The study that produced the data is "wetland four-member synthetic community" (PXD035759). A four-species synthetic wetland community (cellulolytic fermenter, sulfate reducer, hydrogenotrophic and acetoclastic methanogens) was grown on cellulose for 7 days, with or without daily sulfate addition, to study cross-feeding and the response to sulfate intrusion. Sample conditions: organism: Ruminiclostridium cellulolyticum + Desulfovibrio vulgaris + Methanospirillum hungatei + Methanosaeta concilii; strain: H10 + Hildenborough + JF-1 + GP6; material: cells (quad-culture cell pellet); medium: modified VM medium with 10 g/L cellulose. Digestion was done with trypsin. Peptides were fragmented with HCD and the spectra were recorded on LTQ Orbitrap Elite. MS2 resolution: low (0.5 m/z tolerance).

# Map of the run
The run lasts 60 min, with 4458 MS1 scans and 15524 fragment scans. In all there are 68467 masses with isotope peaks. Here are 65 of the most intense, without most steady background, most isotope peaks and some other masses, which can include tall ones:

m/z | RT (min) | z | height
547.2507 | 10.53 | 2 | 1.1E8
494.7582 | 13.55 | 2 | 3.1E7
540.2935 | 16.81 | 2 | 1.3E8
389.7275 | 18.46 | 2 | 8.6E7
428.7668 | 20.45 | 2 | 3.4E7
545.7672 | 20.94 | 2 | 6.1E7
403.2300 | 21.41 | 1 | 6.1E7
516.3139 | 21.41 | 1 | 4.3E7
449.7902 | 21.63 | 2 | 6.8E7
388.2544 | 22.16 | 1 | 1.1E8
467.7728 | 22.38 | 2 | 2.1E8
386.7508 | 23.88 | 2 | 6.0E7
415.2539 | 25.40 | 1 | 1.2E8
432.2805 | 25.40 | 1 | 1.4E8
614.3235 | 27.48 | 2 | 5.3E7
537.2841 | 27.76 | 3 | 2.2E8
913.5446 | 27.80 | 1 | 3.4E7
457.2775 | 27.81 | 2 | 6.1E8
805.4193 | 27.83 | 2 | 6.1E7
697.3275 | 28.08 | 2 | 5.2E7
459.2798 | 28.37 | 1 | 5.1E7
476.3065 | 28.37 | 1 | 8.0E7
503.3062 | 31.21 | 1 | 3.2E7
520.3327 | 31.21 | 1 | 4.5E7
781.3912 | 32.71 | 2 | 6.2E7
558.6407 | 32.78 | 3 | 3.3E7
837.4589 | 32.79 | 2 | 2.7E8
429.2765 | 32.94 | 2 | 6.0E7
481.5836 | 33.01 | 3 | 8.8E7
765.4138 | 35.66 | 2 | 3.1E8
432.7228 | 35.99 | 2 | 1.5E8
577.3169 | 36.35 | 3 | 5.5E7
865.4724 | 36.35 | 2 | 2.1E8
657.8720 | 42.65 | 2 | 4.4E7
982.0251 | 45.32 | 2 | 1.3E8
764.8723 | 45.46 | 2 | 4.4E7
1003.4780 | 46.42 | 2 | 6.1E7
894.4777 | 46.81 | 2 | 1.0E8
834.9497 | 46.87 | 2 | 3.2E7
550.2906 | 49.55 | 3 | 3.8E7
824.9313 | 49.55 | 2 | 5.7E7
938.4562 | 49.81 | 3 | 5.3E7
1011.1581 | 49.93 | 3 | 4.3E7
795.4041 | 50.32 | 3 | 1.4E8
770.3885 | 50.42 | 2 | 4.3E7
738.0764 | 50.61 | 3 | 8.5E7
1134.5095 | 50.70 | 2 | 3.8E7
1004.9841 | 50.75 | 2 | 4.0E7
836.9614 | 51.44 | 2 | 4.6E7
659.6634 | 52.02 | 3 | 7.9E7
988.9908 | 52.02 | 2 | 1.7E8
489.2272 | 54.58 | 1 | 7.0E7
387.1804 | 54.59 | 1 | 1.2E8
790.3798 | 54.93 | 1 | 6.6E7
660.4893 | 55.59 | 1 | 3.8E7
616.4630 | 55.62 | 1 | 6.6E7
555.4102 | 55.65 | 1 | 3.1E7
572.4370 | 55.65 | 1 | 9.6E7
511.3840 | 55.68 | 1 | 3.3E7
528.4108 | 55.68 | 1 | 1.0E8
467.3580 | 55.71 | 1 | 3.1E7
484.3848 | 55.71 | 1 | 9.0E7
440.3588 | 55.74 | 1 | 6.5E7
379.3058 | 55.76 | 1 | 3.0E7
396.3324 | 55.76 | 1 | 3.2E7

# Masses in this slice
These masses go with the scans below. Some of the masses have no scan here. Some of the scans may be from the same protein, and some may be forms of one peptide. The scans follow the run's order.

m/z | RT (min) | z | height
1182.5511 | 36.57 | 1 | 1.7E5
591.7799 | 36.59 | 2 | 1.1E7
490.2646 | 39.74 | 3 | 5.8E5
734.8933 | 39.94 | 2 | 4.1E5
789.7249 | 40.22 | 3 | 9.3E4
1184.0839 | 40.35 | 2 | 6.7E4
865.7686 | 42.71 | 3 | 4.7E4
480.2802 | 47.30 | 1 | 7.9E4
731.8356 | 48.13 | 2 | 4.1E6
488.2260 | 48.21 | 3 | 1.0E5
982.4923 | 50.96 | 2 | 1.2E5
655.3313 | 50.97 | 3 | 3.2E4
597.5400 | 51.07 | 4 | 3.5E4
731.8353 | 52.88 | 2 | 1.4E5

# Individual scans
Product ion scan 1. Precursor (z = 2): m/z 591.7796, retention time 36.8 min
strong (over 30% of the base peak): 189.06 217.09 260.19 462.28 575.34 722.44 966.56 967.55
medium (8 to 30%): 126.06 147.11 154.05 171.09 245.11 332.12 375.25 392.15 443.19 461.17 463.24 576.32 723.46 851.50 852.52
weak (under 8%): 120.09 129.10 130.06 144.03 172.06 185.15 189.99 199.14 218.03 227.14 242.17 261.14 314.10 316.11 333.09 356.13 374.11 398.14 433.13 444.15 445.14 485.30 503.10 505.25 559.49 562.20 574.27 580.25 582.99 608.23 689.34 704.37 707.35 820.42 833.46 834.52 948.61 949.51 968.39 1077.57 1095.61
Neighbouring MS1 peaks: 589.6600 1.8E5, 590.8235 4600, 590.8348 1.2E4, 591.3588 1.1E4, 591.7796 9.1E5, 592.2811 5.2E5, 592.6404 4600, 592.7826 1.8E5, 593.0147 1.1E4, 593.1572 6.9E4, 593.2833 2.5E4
What each peak is: 966.56 [y8]; 189.06 [a2]; 217.09 [b2]; 967.55 [y8 isotope]; 722.44 [y6]; 462.28 [y4]; 575.34 [y5]; 260.19 [y2]; 332.12 [b3]; 851.50 [y7]; 723.46 [y6 isotope]; 147.11 [y1]; 375.25 [y3]; 461.17 [b4]; 463.24 [y4 isotope]; 852.52 [y7 isotope]; 576.32 [y5 isotope]; 443.19 [b4-H2O]; 314.10 [b3-H2O]; 120.09 [immonium F]; 129.10 [y1-H2O]; 833.46 [y7-H2O]; 608.23 [b5]; 433.13 [a4]; 444.15 [b4-H2O isotope]; 1095.61 [y9]; 199.14 [b2-H2O]; 1077.57 [y9-H2O]; 580.25 [a5]; 242.17 [y2-H2O]; 704.37 [y6-H2O]
Rank 1: SEDEFLSDLK 0.99
Source protein: Extracellular solute-binding protein family 1 (Ccel_2997, B8I8V9)

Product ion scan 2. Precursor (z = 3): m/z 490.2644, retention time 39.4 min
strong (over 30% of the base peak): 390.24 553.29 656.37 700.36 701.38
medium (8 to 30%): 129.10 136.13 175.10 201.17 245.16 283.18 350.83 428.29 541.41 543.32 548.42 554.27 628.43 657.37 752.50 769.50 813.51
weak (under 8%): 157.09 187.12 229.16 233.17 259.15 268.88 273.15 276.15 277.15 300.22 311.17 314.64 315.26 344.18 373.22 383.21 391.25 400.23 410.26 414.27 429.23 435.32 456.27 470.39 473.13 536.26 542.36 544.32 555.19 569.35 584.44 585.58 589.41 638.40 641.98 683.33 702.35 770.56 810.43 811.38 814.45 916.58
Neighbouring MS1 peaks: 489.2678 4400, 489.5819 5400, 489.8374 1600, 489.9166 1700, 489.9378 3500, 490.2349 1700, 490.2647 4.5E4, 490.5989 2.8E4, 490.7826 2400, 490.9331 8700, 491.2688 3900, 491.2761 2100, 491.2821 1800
What each peak is: 700.36 [y5]; 553.29 [y4]; 656.37 [b6]; 390.24 [y3]; 701.38 [y5 isotope]; 543.32 [b5]; 136.13 [immonium Y]; 554.27 [y4 isotope]; 769.50 [b7]; 657.37 [b6 isotope]; 201.17 [a2]; 350.83 [y5++]; 813.51 [y6]; 175.10 [y1]; 628.43 [a6]; 373.22 [y3-NH3]; 770.56 [b7 isotope]; 391.25 [y3 isotope]; 276.15 [y2]; 229.16 [b2]; 544.32 [b5 isotope]; 536.26 [y4-NH3]; 916.58 [b8]; 683.33 [y5-NH3]; 814.45 [y6 isotope]; 157.09 [y1-H2O]; 259.15 [y2-NH3]; 414.27 [b4]; 638.40 [b6-H2O]
Rank 1: DIKGEILFYNTR 0.99
Source protein: Extracellular solute-binding protein family 1 (Ccel_2997, B8I8V9)

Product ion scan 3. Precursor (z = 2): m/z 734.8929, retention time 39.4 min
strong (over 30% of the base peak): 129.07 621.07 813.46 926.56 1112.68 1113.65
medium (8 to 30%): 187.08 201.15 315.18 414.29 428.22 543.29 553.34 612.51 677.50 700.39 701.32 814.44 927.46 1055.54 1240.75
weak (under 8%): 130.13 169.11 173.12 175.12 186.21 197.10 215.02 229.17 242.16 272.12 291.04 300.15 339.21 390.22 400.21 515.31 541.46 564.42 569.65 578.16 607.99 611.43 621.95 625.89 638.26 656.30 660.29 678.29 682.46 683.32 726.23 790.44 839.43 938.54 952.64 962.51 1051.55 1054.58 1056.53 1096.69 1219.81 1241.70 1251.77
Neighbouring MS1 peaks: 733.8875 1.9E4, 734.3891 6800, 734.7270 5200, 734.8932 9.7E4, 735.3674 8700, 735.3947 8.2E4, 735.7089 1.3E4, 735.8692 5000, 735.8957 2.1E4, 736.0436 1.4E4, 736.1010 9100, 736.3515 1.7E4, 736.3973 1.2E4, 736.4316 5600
The same neutral mass as scan 2, at another charge and at about the same time. The peaks in common include scan 2's b4, b5, b6, y1, y3, y4, y5 and y6.
What each peak is: 1112.68 [y9]; 621.07 [y10++]; 1113.65 [y9 isotope]; 813.46 [y6]; 926.56 [y7]; 700.39 [y5]; 201.15 [a2]; 1055.54 [y8]; 677.50 [y11++]; 1240.75 [y10]; 553.34 [y4]; 927.46 [y7 isotope]; 814.44 [y6 isotope]; 701.32 [y5 isotope]; 543.29 [b5]; 414.29 [b4]; 1241.70 [y10 isotope]; 175.12 [y1]; 390.22 [y3]; 1056.53 [y8 isotope]; 229.17 [b2]; 339.21 [b3-H2O]; 515.31 [a5]; 683.32 [y5-NH3]; 656.30 [b6]; 682.46 [y5-H2O]
Rank 1: DIKGEILFYNTR 0.99
Source protein: Extracellular solute-binding protein family 1 (Ccel_2997, B8I8V9)

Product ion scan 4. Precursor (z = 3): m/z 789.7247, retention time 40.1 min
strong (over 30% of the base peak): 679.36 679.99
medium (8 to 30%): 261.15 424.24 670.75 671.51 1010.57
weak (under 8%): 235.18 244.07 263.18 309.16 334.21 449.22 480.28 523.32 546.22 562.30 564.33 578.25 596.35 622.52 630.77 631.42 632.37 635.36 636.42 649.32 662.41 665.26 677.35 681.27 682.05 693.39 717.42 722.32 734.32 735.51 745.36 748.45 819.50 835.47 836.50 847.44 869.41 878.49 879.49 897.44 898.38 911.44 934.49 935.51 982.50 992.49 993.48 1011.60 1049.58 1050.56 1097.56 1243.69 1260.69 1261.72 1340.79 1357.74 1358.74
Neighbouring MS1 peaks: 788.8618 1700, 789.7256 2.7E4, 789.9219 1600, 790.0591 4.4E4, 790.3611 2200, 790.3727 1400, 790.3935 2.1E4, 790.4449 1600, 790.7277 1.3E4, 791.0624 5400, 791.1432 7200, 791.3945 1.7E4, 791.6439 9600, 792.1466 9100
What each peak is: 679.36 [y13++]; 670.75 [y13-NH3++ or y13-H2O++]; 424.24 [y3]; 261.15 [y2]; 1010.57 [b9]; 897.44 [b8]; 523.32 [y4]; 1357.74 [y13]; 1260.69 [y12]; 235.18 [a2]; 693.39 [y6]; 630.77 [y12++]; 263.18 [b2]; 879.49 [b8-H2O]; 898.38 [b8 isotope]; 677.35 [b6]; 1011.60 [b9 isotope]; 982.50 [a9]; 1261.72 [y12 isotope]; 564.33 [b5]; 878.49 [y8]; 449.22 [b4]; 869.41 [a8]; 1358.74 [y13 isotope]; 649.32 [a6]; 1243.69 [y12-NH3]; 1049.58 [y10]; 546.22 [b5-H2O]
Rank 1: YVGEDIYGIPPNGNGQGIVYNK 0.98
Source protein: Extracellular solute-binding protein family 1 (Ccel_2997, B8I8V9)

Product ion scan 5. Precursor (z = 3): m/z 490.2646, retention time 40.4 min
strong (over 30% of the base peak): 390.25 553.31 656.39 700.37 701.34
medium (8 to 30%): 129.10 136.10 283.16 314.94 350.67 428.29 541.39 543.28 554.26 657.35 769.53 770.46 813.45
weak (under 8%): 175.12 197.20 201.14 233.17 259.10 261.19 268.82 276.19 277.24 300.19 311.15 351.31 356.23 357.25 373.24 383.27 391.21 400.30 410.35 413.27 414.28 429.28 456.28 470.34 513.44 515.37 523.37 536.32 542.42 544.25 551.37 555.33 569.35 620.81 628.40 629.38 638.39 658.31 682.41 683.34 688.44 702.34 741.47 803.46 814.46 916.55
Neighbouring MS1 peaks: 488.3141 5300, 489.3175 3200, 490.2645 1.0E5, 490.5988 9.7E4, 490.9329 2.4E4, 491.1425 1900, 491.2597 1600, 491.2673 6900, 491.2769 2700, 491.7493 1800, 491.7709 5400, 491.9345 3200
The same precursor as scan 2. The peaks in common include that scan's b8, y1, y2, y3, y4, y5, y5++ and y6.
What each peak is: 700.37 [y5]; 553.31 [y4]; 656.39 [b6]; 390.25 [y3]; 701.34 [y5 isotope]; 543.28 [b5]; 554.26 [y4 isotope]; 769.53 [b7]; 136.10 [immonium Y]; 657.35 [b6 isotope]; 350.67 [y5++]; 813.45 [y6]; 770.46 [b7 isotope]; 175.12 [y1]; 544.25 [b5 isotope]; 373.24 [y3-NH3]; 201.14 [a2]; 276.19 [y2]; 391.21 [y3 isotope]; 683.34 [y5-NH3]; 536.32 [y4-NH3]; 814.46 [y6 isotope]; 916.55 [b8]; 638.39 [b6-H2O]; 357.25 [b3]
Rank 1: DIKGEILFYNTR 0.99
Source protein: Extracellular solute-binding protein family 1 (Ccel_2997, B8I8V9)

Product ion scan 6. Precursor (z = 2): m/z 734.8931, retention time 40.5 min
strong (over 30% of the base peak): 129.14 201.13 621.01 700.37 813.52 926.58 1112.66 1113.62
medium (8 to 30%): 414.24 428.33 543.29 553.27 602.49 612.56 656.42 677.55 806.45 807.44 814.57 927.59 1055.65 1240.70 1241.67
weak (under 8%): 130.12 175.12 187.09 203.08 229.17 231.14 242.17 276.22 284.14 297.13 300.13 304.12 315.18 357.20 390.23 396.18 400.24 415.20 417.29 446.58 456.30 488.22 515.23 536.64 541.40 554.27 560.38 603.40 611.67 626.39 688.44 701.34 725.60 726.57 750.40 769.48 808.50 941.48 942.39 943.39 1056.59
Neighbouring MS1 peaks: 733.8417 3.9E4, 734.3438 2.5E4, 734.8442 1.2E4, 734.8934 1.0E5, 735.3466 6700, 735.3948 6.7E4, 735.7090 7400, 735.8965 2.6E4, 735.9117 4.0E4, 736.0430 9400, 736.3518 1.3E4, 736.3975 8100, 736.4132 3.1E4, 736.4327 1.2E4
The same neutral mass as scan 2, in a different charge state. Shared peaks include that scan's b6, b7, y1, y2, y3, y4, y5 and y6.
What each peak is: 1112.66 [y9]; 621.01 [y10++]; 813.52 [y6]; 1113.62 [y9 isotope]; 926.58 [y7]; 700.37 [y5]; 201.13 [a2]; 1055.65 [y8]; 677.55 [y11++]; 1240.70 [y10]; 553.27 [y4]; 814.57 [y6 isotope]; 927.59 [y7 isotope]; 543.29 [b5]; 1241.67 [y10 isotope]; 656.42 [b6]; 414.24 [b4]; 175.12 [y1]; 701.34 [y5 isotope]; 390.23 [y3]; 1056.59 [y8 isotope]; 229.17 [b2]; 515.23 [a5]; 554.27 [y4 isotope]; 396.18 [b4-H2O]; 357.20 [b3]; 276.22 [y2]; 769.48 [b7]
Rank 1: DIKGEILFYNTR 0.99
Source protein: Extracellular solute-binding protein family 1 (Ccel_2997, B8I8V9)

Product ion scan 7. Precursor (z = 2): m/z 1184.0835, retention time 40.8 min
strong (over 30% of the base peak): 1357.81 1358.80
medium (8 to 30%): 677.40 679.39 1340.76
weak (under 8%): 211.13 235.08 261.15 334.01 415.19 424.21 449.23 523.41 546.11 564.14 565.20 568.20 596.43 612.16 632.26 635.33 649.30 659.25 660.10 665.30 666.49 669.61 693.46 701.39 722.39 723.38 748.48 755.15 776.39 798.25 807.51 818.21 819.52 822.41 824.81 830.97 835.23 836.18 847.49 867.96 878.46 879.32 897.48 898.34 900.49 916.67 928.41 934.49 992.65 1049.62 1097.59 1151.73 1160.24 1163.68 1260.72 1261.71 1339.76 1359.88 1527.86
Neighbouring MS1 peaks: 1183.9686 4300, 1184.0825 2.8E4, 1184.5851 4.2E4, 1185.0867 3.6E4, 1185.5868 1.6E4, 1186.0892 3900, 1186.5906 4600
Same neutral mass as scan 4, at another charge. Shared peaks include scan 4's y3, y4, y6, y8, y10, y12, y13 and y13++.
What each peak is: 1357.81 [y13]; 1358.80 [y13 isotope]; 1340.76 [y13-NH3]; 679.39 [y13++]; 677.40 [b6]; 1049.62 [y10]; 1527.86 [y15]; 523.41 [y4]; 1260.72 [y12]; 693.46 [y6]; 1261.71 [y12 isotope]; 897.48 [b8]; 1163.68 [y11]; 1339.76 [y13-H2O]; 649.30 [a6]; 424.21 [y3]; 261.15 [y2]; 449.23 [b4]; 822.41 [b7-H2O]; 878.46 [y8]; 898.34 [b8 isotope]
Rank 1: YVGEDIYGIPPNGNGQGIVYNK 0.99
Source protein: Extracellular solute-binding protein family 1 (Ccel_2997, B8I8V9)

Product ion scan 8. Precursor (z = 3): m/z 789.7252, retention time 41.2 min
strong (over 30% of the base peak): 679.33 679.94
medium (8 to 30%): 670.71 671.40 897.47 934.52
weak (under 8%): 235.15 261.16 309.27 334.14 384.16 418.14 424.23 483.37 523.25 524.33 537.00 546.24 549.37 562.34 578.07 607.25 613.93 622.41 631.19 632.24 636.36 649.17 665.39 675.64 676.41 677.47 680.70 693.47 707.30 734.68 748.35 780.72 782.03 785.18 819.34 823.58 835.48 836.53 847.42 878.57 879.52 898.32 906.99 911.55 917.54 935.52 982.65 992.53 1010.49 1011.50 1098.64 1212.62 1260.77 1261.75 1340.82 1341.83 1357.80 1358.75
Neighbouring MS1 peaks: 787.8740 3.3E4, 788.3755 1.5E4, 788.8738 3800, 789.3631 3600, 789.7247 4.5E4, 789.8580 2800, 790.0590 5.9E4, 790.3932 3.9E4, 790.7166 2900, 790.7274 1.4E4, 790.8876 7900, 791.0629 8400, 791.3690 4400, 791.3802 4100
The same neutral mass as scan 7, in a different charge state and at about the same time. The peaks in common include that scan's y2, y3, y4, y6, y8, y12, y13 and y13++.
What each peak is: 679.33 [y13++]; 670.71 [y13-H2O++ or y13-NH3++]; 897.47 [b8]; 424.23 [y3]; 235.15 [a2]; 1010.49 [b9]; 523.25 [y4]; 261.16 [y2]; 1260.77 [y12]; 1357.80 [y13]; 898.32 [b8 isotope]; 1261.75 [y12 isotope]; 693.47 [y6]; 677.47 [b6]; 1358.75 [y13 isotope]; 546.24 [b5-H2O]; 878.57 [y8]; 524.33 [y4 isotope]; 636.36 [y5]
Rank 1: YVGEDIYGIPPNGNGQGIVYNK 0.99
Source protein: Extracellular solute-binding protein family 1 (Ccel_2997, B8I8V9)

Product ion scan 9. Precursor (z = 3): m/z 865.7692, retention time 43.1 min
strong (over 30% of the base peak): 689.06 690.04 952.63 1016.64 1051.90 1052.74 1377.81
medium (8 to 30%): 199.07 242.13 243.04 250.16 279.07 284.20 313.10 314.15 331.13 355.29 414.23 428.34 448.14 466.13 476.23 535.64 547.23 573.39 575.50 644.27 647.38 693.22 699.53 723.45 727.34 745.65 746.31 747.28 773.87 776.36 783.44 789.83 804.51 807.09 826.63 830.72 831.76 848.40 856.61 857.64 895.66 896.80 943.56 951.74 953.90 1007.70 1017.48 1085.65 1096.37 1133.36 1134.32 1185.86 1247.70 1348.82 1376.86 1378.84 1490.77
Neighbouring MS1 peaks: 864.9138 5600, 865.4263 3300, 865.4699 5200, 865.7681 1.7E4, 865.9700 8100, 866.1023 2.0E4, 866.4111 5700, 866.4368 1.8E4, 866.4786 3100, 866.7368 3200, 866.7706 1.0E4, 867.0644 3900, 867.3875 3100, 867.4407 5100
What each peak is: 689.06 [y13++]; 1051.90 [y20++]; 951.74 [y9]; 830.72 [y16++]; 1376.86 [y13]; 476.23 [y4 or b4-H2O]; 745.65 [y14++]; 331.13 [b3]; 1133.36 [y21++]; 573.39 [y5]; 199.07 [b2-H2O]; 547.23 [b5-H2O]; 693.22 [b6 or b13-H2O++]
Rank 1: ESNYAQNEGLIPSLKGSAYPDTLK 0.90
Source protein: Extracellular solute-binding protein family 1 (Ccel_2997, B8I8V9)

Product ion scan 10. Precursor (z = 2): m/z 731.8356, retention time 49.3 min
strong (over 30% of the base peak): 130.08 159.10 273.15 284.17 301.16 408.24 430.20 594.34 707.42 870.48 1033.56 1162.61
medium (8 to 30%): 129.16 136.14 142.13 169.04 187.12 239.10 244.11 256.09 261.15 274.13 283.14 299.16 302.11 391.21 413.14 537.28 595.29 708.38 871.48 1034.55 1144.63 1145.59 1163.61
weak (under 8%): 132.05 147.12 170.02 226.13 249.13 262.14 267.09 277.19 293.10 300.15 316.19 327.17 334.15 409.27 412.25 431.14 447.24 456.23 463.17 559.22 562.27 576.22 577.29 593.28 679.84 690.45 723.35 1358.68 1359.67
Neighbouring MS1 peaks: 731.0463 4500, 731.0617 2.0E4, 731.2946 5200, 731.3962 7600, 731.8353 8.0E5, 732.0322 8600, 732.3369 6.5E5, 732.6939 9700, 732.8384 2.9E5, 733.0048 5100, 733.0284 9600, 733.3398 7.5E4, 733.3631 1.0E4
What each peak is: 273.15 [a2]; 594.34 [y5]; 301.16 [b2]; 1033.56 [y8]; 1162.61 [y9]; 430.20 [b3]; 870.48 [y7]; 707.42 [y6]; 284.17 [b2-NH3]; 408.24 [y3]; 130.08 [y1-NH3]; 159.10 [immonium W]; 1163.61 [y9 isotope]; 261.15 [y2]; 1034.55 [y8 isotope]; 136.14 [immonium Y]; 129.16 [y1-H2O]; 283.14 [b2-H2O]; 871.48 [y7 isotope]; 1144.63 [y9-H2O]; 708.38 [y6 isotope]; 413.14 [b3-NH3]; 595.29 [y5 isotope]; 537.28 [y4]; 391.21 [y3-NH3]; 244.11 [y2-NH3]; 431.14 [b3 isotope]; 147.12 [y1]; 593.28 [b4]; 409.27 [y3 isotope]; 690.45 [y6-NH3]; 412.25 [b3-H2O]
Rank 1: NWEYYIGEFNK 0.99
Source protein: Extracellular solute-binding protein family 1 (Ccel_2997, B8I8V9)

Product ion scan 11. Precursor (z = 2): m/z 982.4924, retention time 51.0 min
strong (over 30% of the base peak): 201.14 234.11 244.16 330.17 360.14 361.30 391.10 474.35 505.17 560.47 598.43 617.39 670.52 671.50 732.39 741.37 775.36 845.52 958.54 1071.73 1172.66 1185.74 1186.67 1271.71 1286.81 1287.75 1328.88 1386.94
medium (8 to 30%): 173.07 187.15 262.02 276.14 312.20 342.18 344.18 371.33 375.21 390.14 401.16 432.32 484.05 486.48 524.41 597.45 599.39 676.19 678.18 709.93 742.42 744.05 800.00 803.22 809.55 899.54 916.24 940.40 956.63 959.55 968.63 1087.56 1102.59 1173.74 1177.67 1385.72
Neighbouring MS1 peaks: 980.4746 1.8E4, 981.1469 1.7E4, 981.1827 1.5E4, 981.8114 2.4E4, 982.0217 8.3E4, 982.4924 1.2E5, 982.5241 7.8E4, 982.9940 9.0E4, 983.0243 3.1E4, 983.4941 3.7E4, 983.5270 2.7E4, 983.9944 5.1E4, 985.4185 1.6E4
What each peak is: 234.11 [a2]; 1172.66 [y11]; 845.52 [y8]; 1328.88 [y13]; 361.30 [y3]; 1071.73 [y10]; 244.16 [b2-H2O]; 617.39 [y6]; 958.54 [y9]; 732.39 [y7]; 775.36 [b7-NH3]; 1271.71 [y12]; 505.17 [b4]; 262.02 [b2]; 390.14 [b3]; 432.32 [y4]; 959.55 [y9 isotope]; 916.24 [b17++]; 1173.74 [y11 isotope]; 676.19 [b6-NH3]; 1102.59 [b10-NH3]; 344.18 [y3-NH3]
Rank 1: NFQDMGVTLLIDKGAIND 0.99
Source protein: Extracellular solute-binding protein family 1 (Ccel_2997, B8I8V9)

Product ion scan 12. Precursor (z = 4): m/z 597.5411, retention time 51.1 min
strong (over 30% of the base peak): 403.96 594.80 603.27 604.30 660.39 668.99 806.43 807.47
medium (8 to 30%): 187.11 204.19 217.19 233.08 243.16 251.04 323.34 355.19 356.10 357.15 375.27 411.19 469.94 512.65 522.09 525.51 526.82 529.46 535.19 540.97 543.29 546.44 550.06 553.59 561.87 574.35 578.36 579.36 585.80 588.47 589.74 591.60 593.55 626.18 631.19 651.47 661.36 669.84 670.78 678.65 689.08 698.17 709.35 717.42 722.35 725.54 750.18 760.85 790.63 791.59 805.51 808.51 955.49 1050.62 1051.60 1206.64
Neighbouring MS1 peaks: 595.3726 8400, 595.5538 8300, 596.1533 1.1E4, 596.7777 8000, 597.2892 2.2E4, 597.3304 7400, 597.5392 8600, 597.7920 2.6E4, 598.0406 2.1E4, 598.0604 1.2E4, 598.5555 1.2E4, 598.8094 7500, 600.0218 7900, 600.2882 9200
What each peak is: 806.43 [y7]; 603.27 [b11++]; 403.96 [y7++]; 807.47 [y7 isotope]; 668.99 [b12++]; 546.44 [y5]; 709.35 [y6]; 591.60 [y10++]; 204.19 [y2]; 1050.62 [y9 or y18++]; 355.19 [y6++]; 717.42 [b13++]; 955.49 [b9]; 529.46 [b5]; 187.11 [y2-NH3]
Rank 1: SKAKNPDDVSYMPFPYNIDGK via the M+1 peak 0.99
Source protein: Extracellular solute-binding protein family 1 (Ccel_2997, B8I8V9)

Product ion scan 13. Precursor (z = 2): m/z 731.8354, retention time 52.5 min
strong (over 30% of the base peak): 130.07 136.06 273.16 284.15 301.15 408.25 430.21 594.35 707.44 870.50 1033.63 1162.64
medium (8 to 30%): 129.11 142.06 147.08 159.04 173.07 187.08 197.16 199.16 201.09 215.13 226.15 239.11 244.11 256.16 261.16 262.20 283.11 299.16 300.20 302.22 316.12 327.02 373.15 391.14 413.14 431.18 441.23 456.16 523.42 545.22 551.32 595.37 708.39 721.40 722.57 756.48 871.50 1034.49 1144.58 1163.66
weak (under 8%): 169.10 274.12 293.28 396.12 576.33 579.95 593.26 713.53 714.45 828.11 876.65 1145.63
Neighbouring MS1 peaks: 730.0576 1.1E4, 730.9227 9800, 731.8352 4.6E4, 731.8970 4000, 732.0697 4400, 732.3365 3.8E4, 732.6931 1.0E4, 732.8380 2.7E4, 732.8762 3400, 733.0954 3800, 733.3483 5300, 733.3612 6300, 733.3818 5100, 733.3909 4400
The same precursor as scan 10, but 3 min later. The peaks in common include scan 10's y1, y2, y3, y5, y6, y7, y8 and y9.
What each peak is: 273.16 [a2]; 301.15 [b2]; 594.35 [y5]; 430.21 [b3]; 1033.63 [y8]; 707.44 [y6]; 870.50 [y7]; 1162.64 [y9]; 284.15 [b2-NH3]; 136.06 [immonium Y]; 408.25 [y3]; 129.11 [y1-H2O]; 159.04 [immonium W]; 283.11 [b2-H2O]; 1034.49 [y8 isotope]; 1163.66 [y9 isotope]; 261.16 [y2]; 871.50 [y7 isotope]; 147.08 [y1]; 595.37 [y5 isotope]; 1144.58 [y9-H2O]; 756.48 [b5]; 708.39 [y6 isotope]; 431.18 [b3 isotope]; 413.14 [b3-NH3]; 244.11 [y2-NH3]; 593.26 [b4]
Rank 1: NWEYYIGEFNK 0.99
Source protein: Extracellular solute-binding protein family 1 (Ccel_2997, B8I8V9)

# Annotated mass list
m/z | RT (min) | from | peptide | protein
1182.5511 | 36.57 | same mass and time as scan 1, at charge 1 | SEDEFLSDLK | Extracellular solute-binding protein family 1 (B8I8V9)
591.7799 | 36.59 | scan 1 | SEDEFLSDLK | Extracellular solute-binding protein family 1 (B8I8V9)
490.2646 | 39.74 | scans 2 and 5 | DIKGEILFYNTR | Extracellular solute-binding protein family 1 (B8I8V9)
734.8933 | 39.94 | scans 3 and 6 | DIKGEILFYNTR | Extracellular solute-binding protein family 1 (B8I8V9)
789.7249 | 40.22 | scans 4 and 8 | YVGEDIYGIPPNGNGQGIVYNK | Extracellular solute-binding protein family 1 (B8I8V9)
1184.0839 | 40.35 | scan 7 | YVGEDIYGIPPNGNGQGIVYNK | Extracellular solute-binding protein family 1 (B8I8V9)
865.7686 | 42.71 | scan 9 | ESNYAQNEGLIPSLKGSAYPDTLK | Extracellular solute-binding protein family 1 (B8I8V9)
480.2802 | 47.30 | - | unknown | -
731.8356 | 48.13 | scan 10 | NWEYYIGEFNK | Extracellular solute-binding protein family 1 (B8I8V9)
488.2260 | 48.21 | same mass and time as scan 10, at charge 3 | NWEYYIGEFNK | Extracellular solute-binding protein family 1 (B8I8V9)
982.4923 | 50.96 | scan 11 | NFQDMGVTLLIDKGAIND | Extracellular solute-binding protein family 1 (B8I8V9)
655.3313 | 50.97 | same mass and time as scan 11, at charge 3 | NFQDMGVTLLIDKGAIND | Extracellular solute-binding protein family 1 (B8I8V9)
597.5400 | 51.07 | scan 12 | SKAKNPDDVSYMPFPYNIDGK via the M+1 peak | Extracellular solute-binding protein family 1 (B8I8V9)
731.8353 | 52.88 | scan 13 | NWEYYIGEFNK | Extracellular solute-binding protein family 1 (B8I8V9)

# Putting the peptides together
- Scans 1, 2, 3, 4, 5, 6, 7, 8, 9, 10, 11, 12 and 13: 7 peptides of Extracellular solute-binding protein family 1 (Ccel_2997, B8I8V9). These scans cover residues 51-62, 73-83, 150-171, 185-194, 301-321 and 354-395 of its 462 residues.